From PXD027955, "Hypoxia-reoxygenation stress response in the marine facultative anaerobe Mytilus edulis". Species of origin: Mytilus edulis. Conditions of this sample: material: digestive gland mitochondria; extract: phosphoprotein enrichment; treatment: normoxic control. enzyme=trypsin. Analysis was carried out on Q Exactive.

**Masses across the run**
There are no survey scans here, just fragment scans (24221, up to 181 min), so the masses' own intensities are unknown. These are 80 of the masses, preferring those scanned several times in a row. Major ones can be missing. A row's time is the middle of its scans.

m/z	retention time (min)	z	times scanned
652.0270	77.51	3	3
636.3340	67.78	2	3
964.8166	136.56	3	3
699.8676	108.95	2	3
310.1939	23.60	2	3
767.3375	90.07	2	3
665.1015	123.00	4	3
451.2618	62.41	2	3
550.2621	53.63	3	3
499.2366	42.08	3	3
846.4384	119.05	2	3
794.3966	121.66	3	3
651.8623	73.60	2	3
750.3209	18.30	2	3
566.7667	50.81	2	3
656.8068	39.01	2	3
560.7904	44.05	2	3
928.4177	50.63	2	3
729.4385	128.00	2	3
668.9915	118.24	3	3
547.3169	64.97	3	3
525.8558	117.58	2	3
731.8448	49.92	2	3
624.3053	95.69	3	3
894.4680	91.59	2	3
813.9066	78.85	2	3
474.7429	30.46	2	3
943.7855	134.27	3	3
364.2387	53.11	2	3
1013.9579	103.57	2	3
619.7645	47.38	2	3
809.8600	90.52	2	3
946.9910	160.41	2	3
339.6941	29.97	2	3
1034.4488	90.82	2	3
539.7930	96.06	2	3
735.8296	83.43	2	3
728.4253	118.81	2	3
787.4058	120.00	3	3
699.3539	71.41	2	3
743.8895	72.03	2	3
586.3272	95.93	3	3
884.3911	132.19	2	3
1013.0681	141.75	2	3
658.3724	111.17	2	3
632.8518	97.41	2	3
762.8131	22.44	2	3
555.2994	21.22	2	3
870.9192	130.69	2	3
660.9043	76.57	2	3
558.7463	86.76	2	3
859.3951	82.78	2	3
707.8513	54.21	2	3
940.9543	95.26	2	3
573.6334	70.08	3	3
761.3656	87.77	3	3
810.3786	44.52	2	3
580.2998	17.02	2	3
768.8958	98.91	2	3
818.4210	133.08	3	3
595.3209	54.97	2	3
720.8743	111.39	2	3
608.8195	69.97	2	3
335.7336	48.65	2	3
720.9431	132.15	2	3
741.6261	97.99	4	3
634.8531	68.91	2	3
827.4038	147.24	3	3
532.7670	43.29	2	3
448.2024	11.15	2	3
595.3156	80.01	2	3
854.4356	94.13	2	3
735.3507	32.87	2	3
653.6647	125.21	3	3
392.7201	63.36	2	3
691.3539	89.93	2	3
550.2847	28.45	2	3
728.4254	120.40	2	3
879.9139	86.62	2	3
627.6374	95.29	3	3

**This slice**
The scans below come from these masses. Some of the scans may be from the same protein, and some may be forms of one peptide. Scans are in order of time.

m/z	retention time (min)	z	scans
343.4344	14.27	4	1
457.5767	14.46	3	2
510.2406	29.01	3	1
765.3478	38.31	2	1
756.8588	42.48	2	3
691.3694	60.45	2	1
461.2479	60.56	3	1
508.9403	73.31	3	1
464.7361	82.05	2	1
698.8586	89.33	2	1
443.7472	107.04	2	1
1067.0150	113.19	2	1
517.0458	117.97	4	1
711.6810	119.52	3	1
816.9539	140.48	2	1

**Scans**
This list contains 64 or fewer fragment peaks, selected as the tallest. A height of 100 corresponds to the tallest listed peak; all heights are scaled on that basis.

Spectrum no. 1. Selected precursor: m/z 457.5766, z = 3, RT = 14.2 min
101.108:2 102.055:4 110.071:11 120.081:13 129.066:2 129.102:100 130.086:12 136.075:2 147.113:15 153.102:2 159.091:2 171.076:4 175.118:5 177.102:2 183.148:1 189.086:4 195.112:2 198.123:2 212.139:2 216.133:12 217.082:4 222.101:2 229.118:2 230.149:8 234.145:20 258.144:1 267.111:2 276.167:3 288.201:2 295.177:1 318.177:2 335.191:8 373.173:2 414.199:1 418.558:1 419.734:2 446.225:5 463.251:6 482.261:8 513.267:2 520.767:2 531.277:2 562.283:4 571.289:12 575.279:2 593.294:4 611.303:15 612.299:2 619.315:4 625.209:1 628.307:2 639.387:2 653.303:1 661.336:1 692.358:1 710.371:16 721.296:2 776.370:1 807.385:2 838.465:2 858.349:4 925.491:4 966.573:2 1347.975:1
Peak annotations: [(129.102, "y1-H2O"), (234.145, "y2"), (710.371, "y6"), (611.303, "y5"), (147.113, "y1"), (120.081, "F immonium"), (571.289, "y10++"), (130.086, "y1-NH3"), (216.133, "y2-H2O"), (230.149, "b2"), (482.261, "y4"), (335.191, "y3"), (463.251, "y8++"), (446.225, "b4"), (593.294, "y5-H2O"), (171.076, "int(TS-H2O)"), (102.055, "E immonium"), (217.082, "int(TD)"), (925.491, "y8"), (189.086, "int(TS)"), (562.283, "y10-H2O++"), (229.118, "int(VE)"), (520.767, "y9++"), (212.139, "b2-H2O"), (838.465, "y7"), (101.108, "K immonium"), (419.734, "y7++"), (692.358, "y6-H2O")]
Plausible peptides:
1. TKTDSKVEFTSK [very strong, 99%]
Source protein: VDAC2 (MEDL_32492, A0A8S3SPQ5)

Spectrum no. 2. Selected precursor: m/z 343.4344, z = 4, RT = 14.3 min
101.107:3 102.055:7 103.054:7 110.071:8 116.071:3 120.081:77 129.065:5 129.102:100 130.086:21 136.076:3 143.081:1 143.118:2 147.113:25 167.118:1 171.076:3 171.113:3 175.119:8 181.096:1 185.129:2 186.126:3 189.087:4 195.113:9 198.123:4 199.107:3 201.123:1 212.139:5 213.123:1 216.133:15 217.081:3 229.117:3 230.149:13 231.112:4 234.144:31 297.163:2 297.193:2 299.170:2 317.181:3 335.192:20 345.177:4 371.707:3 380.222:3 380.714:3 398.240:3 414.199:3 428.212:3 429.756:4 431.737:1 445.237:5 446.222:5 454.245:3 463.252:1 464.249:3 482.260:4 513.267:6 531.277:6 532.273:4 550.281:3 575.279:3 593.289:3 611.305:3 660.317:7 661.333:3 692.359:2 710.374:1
Same neutral mass as scan 1, at another charge and at about the same time. Shared peaks include scan 1's b4, y1, y2, y3, y4, y5, y6 and y8++.
Peak annotations: [(129.102, "y1-H2O"), (120.081, "F immonium"), (234.144, "y2"), (147.113, "y1"), (130.086, "y1-NH3"), (335.192, "y3"), (216.133, "y2-H2O"), (230.149, "b2"), (102.055, "E immonium"), (212.139, "b2-H2O"), (446.222, "b4"), (445.237, "b8++"), (189.087, "int(TS)"), (482.260, "y4"), (345.177, "int(KTD)"), (464.249, "y4-H2O"), (593.289, "y5-H2O"), (229.117, "int(VE)"), (317.181, "y3-H2O"), (428.212, "b4-H2O"), (101.107, "K immonium"), (217.081, "int(TD)"), (171.076, "int(TS-H2O)"), (371.707, "b7-H2O++"), (611.305, "y5"), (454.245, "y8-H2O++"), (380.714, "b7++"), (692.359, "y6-H2O"), (297.163, "b8+++"), (201.123, "int(VE-CO)"), (463.252, "y8++"), (213.123, "b2-NH3"), (710.374, "y6")]
Plausible peptides:
1. TKTDSKVEFTSK [very strong, 99%]
Source protein: VDAC2 (MEDL_32492, A0A8S3SPQ5)

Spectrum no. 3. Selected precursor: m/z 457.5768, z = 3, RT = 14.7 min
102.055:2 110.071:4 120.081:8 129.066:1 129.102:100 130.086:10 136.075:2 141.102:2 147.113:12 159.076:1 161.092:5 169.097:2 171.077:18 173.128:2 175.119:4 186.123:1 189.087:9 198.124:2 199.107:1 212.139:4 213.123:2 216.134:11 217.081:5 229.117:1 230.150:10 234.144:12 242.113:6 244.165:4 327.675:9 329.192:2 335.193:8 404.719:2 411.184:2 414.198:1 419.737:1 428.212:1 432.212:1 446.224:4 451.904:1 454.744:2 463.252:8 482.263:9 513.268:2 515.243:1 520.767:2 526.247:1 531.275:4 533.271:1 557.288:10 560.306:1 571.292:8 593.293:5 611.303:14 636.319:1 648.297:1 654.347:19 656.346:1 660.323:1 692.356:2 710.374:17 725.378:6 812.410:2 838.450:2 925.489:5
The same neutral mass as scan 2, in a different charge state and at about the same time. Shared peaks include that scan's b4, y1, y2, y3, y4, y5, y6 and y8++.
Peak annotations: [(129.102, "y1-H2O"), (710.374, "y6"), (611.303, "y5"), (147.113, "y1"), (234.144, "y2"), (216.134, "y2-H2O"), (130.086, "y1-NH3"), (230.150, "b2"), (482.263, "y4"), (120.081, "F immonium"), (571.292, "y10++"), (335.193, "y3"), (463.252, "y8++"), (593.293, "y5-H2O"), (446.224, "b4"), (212.139, "b2-H2O"), (692.356, "y6-H2O"), (520.767, "y9++"), (454.744, "y8-NH3++"), (213.123, "b2-NH3"), (102.055, "E immonium"), (428.212, "b4-H2O"), (419.737, "y7++"), (515.243, "b5-H2O"), (451.904, "prec-NH3+++")]
Plausible peptides:
1. TKTDSKVEFTSK [very strong, 99%]
Source protein: VDAC2 (MEDL_32492, A0A8S3SPQ5)

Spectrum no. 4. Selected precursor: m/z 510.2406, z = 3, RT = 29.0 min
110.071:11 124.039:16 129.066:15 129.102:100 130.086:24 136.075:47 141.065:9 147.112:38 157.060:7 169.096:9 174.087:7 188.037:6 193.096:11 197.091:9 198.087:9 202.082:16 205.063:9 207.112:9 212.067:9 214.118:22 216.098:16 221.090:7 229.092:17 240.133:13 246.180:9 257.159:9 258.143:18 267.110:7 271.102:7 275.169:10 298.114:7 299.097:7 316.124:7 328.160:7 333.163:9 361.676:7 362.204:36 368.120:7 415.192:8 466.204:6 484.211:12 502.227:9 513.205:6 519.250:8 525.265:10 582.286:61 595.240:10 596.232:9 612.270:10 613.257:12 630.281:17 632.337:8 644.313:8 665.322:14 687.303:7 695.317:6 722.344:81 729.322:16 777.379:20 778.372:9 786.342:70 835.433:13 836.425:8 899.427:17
Peak annotations: [(129.102, "y1-H2O"), (722.344, "y7-CH4SO"), (786.342, "y7"), (582.286, "y5"), (136.075, "Y immonium"), (147.112, "y1"), (362.204, "y3"), (130.086, "y1-NH3"), (214.118, "b2"), (258.143, "y2-NH3"), (229.092, "int(NN)"), (899.427, "y8"), (630.281, "b6"), (216.098, "int(SQ)"), (202.082, "int(NS)"), (729.322, "y6"), (665.322, "y6-CH4SO"), (835.433, "y8-CH4SO"), (484.211, "b5-H2O"), (613.257, "b6-NH3"), (193.096, "int(GY-CO)"), (275.169, "y2"), (525.265, "y4"), (612.270, "b6-H2O"), (205.063, "int(GM(ox))"), (197.091, "b2-NH3"), (198.087, "int(SQ-H2O)"), (257.159, "y2-H2O"), (502.227, "b5"), (415.192, "b4"), (316.124, "int(NNS)"), (298.114, "int(NNS-H2O)"), (328.160, "b3"), (174.087, "int(NS-CO)"), (221.090, "int(GY)")]
Plausible peptides:
1. VNNSSQIGM(ox)GYSQK [very strong, 99%]
Source protein: VDAC2 (MEDL_32492, A0A8S3SPQ5)

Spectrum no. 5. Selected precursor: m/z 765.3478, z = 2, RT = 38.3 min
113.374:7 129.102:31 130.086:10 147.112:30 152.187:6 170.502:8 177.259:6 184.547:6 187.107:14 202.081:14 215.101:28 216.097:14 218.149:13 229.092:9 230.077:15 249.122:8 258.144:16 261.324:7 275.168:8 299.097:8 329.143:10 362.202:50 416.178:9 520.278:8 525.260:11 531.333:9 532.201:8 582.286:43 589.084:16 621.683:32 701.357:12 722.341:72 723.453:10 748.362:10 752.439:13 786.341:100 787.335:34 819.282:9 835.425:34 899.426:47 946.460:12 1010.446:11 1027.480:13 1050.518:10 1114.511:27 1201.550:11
Against scan 4, the neutral mass is about 0.98 Da heavier. Shared peaks include scan 4's y1, y2, y3, y4, y5, y7 and y8. Shifted by that mass: scan 4's b2 to 215.101, b3 to 329.143, b4 to 416.178.
Peak annotations: [(786.341, "y7"), (722.341, "y7-CH4SO"), (362.202, "y3"), (899.426, "y8"), (582.286, "y5"), (835.425, "y8-CH4SO"), (129.102, "y1-H2O"), (147.112, "y1"), (215.101, "b2"), (1114.511, "y10"), (258.144, "y2-NH3"), (230.077, "int(N(deam)N)"), (216.097, "int(SQ)"), (202.081, "int(NS)"), (187.107, "a2"), (1027.480, "y9"), (1201.550, "y11"), (525.260, "y4"), (1010.446, "y9-NH3"), (130.086, "y1-NH3"), (329.143, "b3"), (1050.518, "y10-CH4SO"), (416.178, "b4"), (275.168, "y2")]
Plausible peptides:
1. VN(deam)NSSQIGM(ox)GYSQK [very strong, 98%]
Source protein: VDAC2 (MEDL_32492, A0A8S3SPQ5)

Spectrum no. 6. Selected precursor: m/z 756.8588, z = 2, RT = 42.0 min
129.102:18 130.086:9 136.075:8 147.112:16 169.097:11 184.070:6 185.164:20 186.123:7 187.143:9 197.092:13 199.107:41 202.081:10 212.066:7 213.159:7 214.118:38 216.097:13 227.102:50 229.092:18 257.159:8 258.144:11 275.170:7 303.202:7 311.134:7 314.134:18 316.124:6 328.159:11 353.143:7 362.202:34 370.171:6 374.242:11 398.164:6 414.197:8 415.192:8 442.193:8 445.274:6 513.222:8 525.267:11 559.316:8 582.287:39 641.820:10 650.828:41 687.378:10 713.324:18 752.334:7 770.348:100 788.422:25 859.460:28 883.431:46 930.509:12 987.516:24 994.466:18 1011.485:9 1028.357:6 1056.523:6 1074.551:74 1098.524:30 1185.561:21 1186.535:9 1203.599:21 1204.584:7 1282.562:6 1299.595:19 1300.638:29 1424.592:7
Against scan 4, the neutral mass is about 16.00 Da lighter. The peaks in common include that scan's b2, b3, b4, y1, y2, y3, y4 and y5. Shifted by that mass: scan 4's y6 to 713.324, y7 to 770.348, y8 to 883.431.
Peak annotations: [(770.348, "y7"), (883.431, "y8"), (582.287, "y5"), (214.118, "b2"), (362.202, "y3"), (1098.524, "y10"), (1185.561, "y11"), (1299.595, "y12"), (129.102, "y1-H2O"), (713.324, "y6"), (229.092, "int(NN)"), (994.466, "y9-NH3"), (147.112, "y1"), (216.097, "int(SQ)"), (197.092, "b2-NH3"), (258.144, "y2-NH3"), (328.159, "b3"), (525.267, "y4"), (202.081, "int(NS)"), (1011.485, "y9"), (130.086, "y1-NH3"), (136.075, "Y immonium"), (257.159, "y2-H2O"), (415.192, "b4"), (186.123, "a2"), (311.134, "b3-NH3"), (275.170, "y2"), (752.334, "y7-H2O"), (1282.562, "y12-NH3"), (184.070, "int(NS-H2O)"), (398.164, "b4-NH3"), (316.124, "int(NNS)")]
Plausible peptides:
1. VNNSSQIGMGYSQK [very strong, 99%]
Source protein: VDAC2 (MEDL_32492, A0A8S3SPQ5)

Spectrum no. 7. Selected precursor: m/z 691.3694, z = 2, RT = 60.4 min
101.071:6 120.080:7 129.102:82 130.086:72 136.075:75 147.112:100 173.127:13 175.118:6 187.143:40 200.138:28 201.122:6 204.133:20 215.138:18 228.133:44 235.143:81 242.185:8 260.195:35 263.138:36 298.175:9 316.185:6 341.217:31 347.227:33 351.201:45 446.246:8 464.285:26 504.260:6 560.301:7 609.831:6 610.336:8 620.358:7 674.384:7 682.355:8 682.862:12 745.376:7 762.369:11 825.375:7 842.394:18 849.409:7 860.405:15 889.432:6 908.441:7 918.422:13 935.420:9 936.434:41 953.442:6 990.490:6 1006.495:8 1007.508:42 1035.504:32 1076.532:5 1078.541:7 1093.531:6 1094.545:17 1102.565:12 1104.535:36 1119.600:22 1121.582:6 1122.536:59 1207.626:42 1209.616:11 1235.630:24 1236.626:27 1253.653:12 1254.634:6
Peak annotations: [(147.112, "y1"), (129.102, "y1-H2O"), (235.143, "a2"), (136.075, "Y immonium"), (130.086, "y1-NH3"), (1122.536, "b10"), (1207.626, "a11"), (1007.508, "a9"), (936.434, "b8"), (263.138, "b2"), (1104.535, "b10-H2O"), (260.195, "y2"), (347.227, "y3"), (1035.504, "b9"), (1236.626, "b11 iso1"), (1235.630, "b11"), (1119.600, "y10"), (1094.545, "a10"), (173.127, "int(SL-CO)"), (918.422, "b8-H2O"), (1102.565, "y10-NH3"), (682.862, "prec-H2O++ iso1"), (762.369, "b6"), (682.355, "prec-H2O++"), (446.246, "y8++"), (610.336, "y11++ iso1"), (242.185, "y2-H2O"), (620.358, "y6"), (560.301, "y10++"), (849.409, "b7"), (908.441, "a8"), (609.831, "y11++"), (201.122, "int(SL)")]
Plausible peptides:
1. YVLDRDSSVSLK [very strong, 99%]
Source protein: VDAC2 (MEDL_32492, A0A8S3SPQ5)

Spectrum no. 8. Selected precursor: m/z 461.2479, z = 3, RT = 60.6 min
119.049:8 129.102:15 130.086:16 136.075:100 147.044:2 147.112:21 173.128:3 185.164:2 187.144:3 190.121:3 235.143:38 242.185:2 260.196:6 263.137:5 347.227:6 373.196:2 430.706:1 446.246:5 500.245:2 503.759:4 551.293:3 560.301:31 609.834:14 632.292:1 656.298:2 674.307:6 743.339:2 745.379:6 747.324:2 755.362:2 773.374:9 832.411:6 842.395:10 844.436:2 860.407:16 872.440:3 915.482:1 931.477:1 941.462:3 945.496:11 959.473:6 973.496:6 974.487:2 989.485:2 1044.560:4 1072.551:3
The same neutral mass as scan 7, in a different charge state and at about the same time. Recurring here: that scan's b2, y1, y2, y3, y8++, y10++ and y11++.
Peak annotations: [(136.075, "Y immonium"), (235.143, "a2"), (560.301, "y10++"), (147.112, "y1"), (130.086, "y1-NH3"), (129.102, "y1-H2O"), (609.834, "y11++"), (347.227, "y3"), (260.196, "y2"), (263.137, "b2"), (446.246, "y8++"), (503.759, "y9++"), (551.293, "y10-H2O++"), (242.185, "y2-H2O"), (989.485, "y9-NH3"), (500.245, "int(LDRD)")]
Plausible peptides:
1. YVLDRDSSVSLK [very strong, 99%]
Source protein: VDAC2 (MEDL_32492, A0A8S3SPQ5)

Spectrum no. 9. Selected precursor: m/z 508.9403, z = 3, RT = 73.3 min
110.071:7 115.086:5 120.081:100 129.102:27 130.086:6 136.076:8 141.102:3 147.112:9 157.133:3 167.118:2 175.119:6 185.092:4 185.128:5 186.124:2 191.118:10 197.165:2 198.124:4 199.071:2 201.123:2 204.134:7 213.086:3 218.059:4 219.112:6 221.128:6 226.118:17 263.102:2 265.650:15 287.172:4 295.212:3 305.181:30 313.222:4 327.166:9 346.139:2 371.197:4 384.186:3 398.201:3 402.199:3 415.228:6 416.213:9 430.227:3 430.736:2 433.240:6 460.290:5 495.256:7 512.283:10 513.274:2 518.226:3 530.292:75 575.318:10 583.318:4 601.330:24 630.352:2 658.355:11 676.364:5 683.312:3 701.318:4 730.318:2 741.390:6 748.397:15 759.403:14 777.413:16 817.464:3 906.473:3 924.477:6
Peak annotations: [(120.081, "F immonium"), (530.292, "y5"), (305.181, "y3"), (129.102, "y1-H2O"), (601.330, "y6"), (226.118, "int(PQ)"), (777.413, "b7"), (748.397, "y7"), (265.650, "y5++"), (759.403, "b7-H2O"), (658.355, "b6-H2O"), (512.283, "y5-H2O"), (575.318, "b5"), (191.118, "int(AF-CO)"), (416.213, "y4-NH3"), (147.112, "y1"), (327.166, "int(PQT)"), (204.134, "y2"), (415.228, "y4-H2O"), (219.112, "int(AF)"), (130.086, "y1-NH3"), (433.240, "y4"), (924.477, "b8"), (676.364, "b6"), (460.290, "b4"), (185.128, "int(LA)"), (287.172, "y3-H2O"), (198.124, "int(PQ-CO)"), (583.318, "y6-H2O"), (313.222, "b3"), (384.186, "int(PQTG)"), (295.212, "b3-H2O"), (398.201, "int(APQT)"), (157.133, "int(LA-CO)"), (906.473, "b8-H2O"), (186.124, "y2-H2O"), (263.102, "int(FD)")]
Plausible peptides:
1. KLAFDTTFAPQTGK [very strong, 99%]
Source protein: VDAC2 (MEDL_32492, A0A8S3SPQ5)

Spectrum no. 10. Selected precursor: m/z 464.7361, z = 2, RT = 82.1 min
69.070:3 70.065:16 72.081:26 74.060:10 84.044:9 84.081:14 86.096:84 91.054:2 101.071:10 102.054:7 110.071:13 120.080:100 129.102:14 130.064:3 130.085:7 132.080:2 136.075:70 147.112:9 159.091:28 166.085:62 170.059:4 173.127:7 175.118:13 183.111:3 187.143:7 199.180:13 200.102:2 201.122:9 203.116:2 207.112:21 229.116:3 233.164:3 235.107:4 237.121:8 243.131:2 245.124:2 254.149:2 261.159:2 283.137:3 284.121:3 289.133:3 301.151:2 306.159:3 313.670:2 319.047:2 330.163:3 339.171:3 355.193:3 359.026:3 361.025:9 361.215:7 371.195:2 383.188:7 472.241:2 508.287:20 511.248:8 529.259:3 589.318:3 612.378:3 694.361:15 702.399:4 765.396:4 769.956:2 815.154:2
Peak annotations: [(120.080, "F immonium"), (136.075, "Y immonium"), (159.091, "W immonium"), (72.081, "V immonium"), (207.112, "a2"), (508.287, "y4"), (694.361, "y5"), (175.118, "y1"), (361.215, "y3"), (235.107, "b2"), (765.396, "y6"), (339.171, "y5-NH3++"), (245.124, "y2-NH3")]
Plausible peptides:
1. YAWFVSR [strong, 85%]
2. none of these [very weak, 15%]
Source protein: Asl1-like glycosyl hydrolase catalytic domain-containing protein (MEDL_46751, A0A8S3TK42)

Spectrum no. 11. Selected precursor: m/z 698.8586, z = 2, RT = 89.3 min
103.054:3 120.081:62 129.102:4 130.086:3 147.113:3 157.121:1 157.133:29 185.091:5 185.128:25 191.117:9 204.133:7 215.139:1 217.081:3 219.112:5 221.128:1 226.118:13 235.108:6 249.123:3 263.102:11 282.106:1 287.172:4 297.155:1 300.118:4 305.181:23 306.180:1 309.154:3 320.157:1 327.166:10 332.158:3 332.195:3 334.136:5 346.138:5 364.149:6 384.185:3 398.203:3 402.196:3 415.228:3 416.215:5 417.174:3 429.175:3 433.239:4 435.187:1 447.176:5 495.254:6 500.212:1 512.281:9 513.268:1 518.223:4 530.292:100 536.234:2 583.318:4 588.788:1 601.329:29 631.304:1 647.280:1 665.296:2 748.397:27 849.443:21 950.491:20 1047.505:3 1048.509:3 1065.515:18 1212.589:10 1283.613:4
Compared with scan 9, the neutral mass is about 128.10 Da lighter. Shared peaks include that scan's y1, y2, y3, y4, y5, y6 and y7. Moved by the same mass: that scan's b3 to 185.128 (b2 here), b4 to 332.195 (b3 here).
Peak annotations: [(530.292, "y5"), (120.081, "F immonium"), (601.329, "y6"), (157.133, "a2"), (748.397, "y7"), (185.128, "b2"), (305.181, "y3"), (849.443, "y8"), (950.491, "y9"), (1065.515, "y10"), (226.118, "int(PQ)"), (263.102, "int(FD)"), (1212.589, "y11"), (327.166, "int(PQT)"), (191.117, "int(AF-CO)"), (512.281, "y5-H2O"), (204.133, "y2"), (235.108, "int(FD-CO)"), (364.149, "int(FDT)"), (416.215, "y4-NH3"), (334.136, "int(AFD)"), (346.138, "int(FDT-H2O)"), (219.112, "int(AF)"), (433.239, "y4"), (287.172, "y3-H2O"), (583.318, "y6-H2O"), (129.102, "y1-H2O"), (1283.613, "y12"), (217.081, "int(DT)"), (130.086, "y1-NH3"), (332.195, "b3"), (415.228, "y4-H2O"), (1048.509, "y10-H2O iso1"), (147.113, "y1"), (384.185, "int(PQTG)"), (1047.505, "y10-H2O"), (309.154, "int(PQT-H2O)"), (249.123, "int(TF)"), (398.203, "int(APQT)"), (435.187, "int(AFDT)"), (513.268, "y5-NH3"), (320.157, "int(TFA)"), (221.128, "int(TF-CO)"), (631.304, "b6-H2O"), (297.155, "int(APQ)")]
Plausible peptides:
1. LAFDTTFAPQTGK [very strong, 99%]
Source protein: VDAC2 (MEDL_32492, A0A8S3SPQ5)

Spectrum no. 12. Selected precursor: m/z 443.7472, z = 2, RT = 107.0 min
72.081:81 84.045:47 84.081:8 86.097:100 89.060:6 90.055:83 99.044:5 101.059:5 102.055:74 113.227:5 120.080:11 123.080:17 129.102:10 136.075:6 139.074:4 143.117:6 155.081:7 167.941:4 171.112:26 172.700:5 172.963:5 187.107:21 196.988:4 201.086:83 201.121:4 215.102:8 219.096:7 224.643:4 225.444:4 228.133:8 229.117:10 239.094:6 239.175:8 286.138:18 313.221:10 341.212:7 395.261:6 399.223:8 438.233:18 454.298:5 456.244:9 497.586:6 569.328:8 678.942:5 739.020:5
Peak annotations: [(86.097, "L/I immonium"), (90.055, "y1"), (201.086, "y2-H2O"), (72.081, "V immonium"), (102.055, "E immonium"), (84.045, "E-H2O immonium"), (171.112, "b2"), (187.107, "int(DV-CO)"), (286.138, "int(GLD)"), (229.117, "int(LD)"), (313.221, "a4"), (215.102, "int(DV)"), (569.328, "b6"), (228.133, "int(GLG)"), (399.223, "int(LGLD)"), (341.212, "b4"), (219.096, "y2"), (143.117, "a2"), (454.298, "b5"), (201.121, "int(LD-CO)")]
Plausible peptides:
1. IGLGLDVEA [very strong, 99%]
Source protein: VDAC2 (MEDL_32492, A0A8S3SPQ5)

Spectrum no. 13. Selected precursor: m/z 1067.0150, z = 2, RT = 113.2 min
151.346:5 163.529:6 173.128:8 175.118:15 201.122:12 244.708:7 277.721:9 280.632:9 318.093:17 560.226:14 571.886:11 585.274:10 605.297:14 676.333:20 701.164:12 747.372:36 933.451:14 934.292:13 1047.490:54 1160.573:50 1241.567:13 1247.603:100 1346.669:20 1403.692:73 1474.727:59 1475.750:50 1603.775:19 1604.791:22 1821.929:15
Peak annotations: [(1247.603, "y12"), (1403.692, "y14"), (1474.727, "y15"), (1047.490, "y10"), (1160.573, "y11"), (747.372, "y8"), (1604.791, "y16 iso1"), (676.333, "y7"), (1346.669, "y13"), (1603.775, "y16"), (318.093, "int(SDD)"), (175.118, "y1"), (933.451, "y9"), (605.297, "y6"), (201.122, "int(SL)"), (173.128, "int(SL-CO)")]
Plausible peptides:
1. VSDDLEAGVSLNWAAGSNATR [very strong, 99%]
Source protein: VDAC2 (MEDL_32492, A0A8S3SPQ5)

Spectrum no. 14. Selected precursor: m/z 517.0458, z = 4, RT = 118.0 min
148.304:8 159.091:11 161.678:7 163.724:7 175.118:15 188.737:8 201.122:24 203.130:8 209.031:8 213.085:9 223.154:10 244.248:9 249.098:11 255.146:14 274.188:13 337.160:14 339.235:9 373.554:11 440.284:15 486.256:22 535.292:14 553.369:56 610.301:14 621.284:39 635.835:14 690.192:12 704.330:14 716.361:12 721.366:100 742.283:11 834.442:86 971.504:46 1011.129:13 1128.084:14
Peak annotations: [(721.366, "y6"), (834.442, "y7"), (553.369, "b5"), (971.504, "y8"), (486.256, "y8++"), (440.284, "b4"), (175.118, "y1"), (337.160, "int(AQH)"), (704.330, "y6-NH3"), (535.292, "y4"), (274.188, "y2"), (339.235, "int(PKL)")]
Plausible peptides:
1. TPKLILEVAQHLGENFVR as its M+1 isotope [strong, 90%]
Source protein: ATP synthase subunit beta (Q6PTH6)

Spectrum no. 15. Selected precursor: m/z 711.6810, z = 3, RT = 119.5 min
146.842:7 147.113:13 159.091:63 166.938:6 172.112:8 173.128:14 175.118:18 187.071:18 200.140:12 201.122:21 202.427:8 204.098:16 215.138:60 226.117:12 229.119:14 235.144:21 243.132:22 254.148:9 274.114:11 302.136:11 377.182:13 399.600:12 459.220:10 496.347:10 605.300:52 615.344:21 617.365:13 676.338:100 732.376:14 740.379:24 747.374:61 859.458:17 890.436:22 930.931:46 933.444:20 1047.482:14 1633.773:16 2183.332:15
The same neutral mass as scan 13, at another charge, but 6 min later. Recurring here: that scan's y1, y6, y7, y8, y9 and y10.
Peak annotations: [(676.338, "y7"), (159.091, "W immonium"), (747.374, "y8"), (215.138, "int(LE-CO)"), (605.300, "y6"), (243.132, "int(LE)"), (201.122, "int(SL)"), (933.444, "y9"), (175.118, "y1"), (229.119, "int(DL)"), (1047.482, "y10"), (173.128, "int(SL-CO)"), (302.136, "b3")]
Plausible peptides:
1. VSDDLEAGVSLNWAAGSNATR [strong, 90%]
Source protein: VDAC2 (MEDL_32492, A0A8S3SPQ5)

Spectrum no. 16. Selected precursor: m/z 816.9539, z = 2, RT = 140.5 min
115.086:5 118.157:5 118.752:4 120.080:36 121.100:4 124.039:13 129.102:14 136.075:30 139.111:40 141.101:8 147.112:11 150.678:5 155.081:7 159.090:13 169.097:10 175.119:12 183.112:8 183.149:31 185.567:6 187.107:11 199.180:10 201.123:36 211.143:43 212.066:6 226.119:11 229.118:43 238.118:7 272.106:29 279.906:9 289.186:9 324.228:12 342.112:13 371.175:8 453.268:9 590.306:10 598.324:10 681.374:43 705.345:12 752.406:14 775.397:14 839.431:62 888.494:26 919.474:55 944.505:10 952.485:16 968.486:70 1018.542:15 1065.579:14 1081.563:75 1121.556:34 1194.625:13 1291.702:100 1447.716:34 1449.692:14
Peak annotations: [(1291.702, "y11"), (1081.563, "y9"), (968.486, "y8"), (839.431, "y7"), (229.118, "b2"), (211.143, "int(LP)"), (681.374, "y5"), (201.123, "a2"), (120.080, "F immonium"), (183.149, "int(LP-CO)"), (136.075, "Y immonium"), (752.406, "y6"), (1194.625, "b11-H2O"), (175.119, "y1"), (324.228, "int(LPL)"), (169.097, "int(AP)"), (453.268, "int(PLLE)"), (141.101, "int(AP-CO)")]
Plausible peptides:
1. EVLPLLESAPYVFR [very strong, 99%]
Source protein: Asl1-like glycosyl hydrolase catalytic domain-containing protein (MEDL_46751, A0A8S3TK42)

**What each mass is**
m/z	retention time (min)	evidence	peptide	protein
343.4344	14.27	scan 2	TKTDSKVEFTSK	VDAC2 (A0A8S3SPQ5)
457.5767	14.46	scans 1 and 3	TKTDSKVEFTSK	VDAC2 (A0A8S3SPQ5)
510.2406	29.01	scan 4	VNNSSQIGM(ox)GYSQK	VDAC2 (A0A8S3SPQ5)
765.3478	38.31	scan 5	VN(deam)NSSQIGM(ox)GYSQK	VDAC2 (A0A8S3SPQ5)
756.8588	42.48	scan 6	VNNSSQIGMGYSQK	VDAC2 (A0A8S3SPQ5)
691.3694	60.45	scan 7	YVLDRDSSVSLK	VDAC2 (A0A8S3SPQ5)
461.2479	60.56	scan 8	YVLDRDSSVSLK	VDAC2 (A0A8S3SPQ5)
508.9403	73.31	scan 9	KLAFDTTFAPQTGK	VDAC2 (A0A8S3SPQ5)
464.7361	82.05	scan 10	YAWFVSR	Asl1-like glycosyl hydrolase catalytic domain-containing protein (A0A8S3TK42)
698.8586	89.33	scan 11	LAFDTTFAPQTGK	VDAC2 (A0A8S3SPQ5)
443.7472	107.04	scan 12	IGLGLDVEA	VDAC2 (A0A8S3SPQ5)
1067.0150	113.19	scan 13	VSDDLEAGVSLNWAAGSNATR	VDAC2 (A0A8S3SPQ5)
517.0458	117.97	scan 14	TPKLILEVAQHLGENFVR as its M+1 isotope	ATP synthase subunit beta (Q6PTH6)
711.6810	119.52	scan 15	VSDDLEAGVSLNWAAGSNATR	VDAC2 (A0A8S3SPQ5)
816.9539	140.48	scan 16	EVLPLLESAPYVFR	Asl1-like glycosyl hydrolase catalytic domain-containing protein (A0A8S3TK42)

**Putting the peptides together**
- Scans 1, 2, 3, 4, 5, 6, 7, 8, 9, 11, 12, 13 and 15: 7 peptides of VDAC2 (MEDL_32492, A0A8S3SPQ5). These scans cover residues 71-82, 134-147, 236-256, 263-288 and 313-321 of its 321 residues.
- Scans 10 and 16: 2 peptides of Asl1-like glycosyl hydrolase catalytic domain-containing protein (MEDL_46751, A0A8S3TK42). These scans cover residues 502-522 of its 557 residues.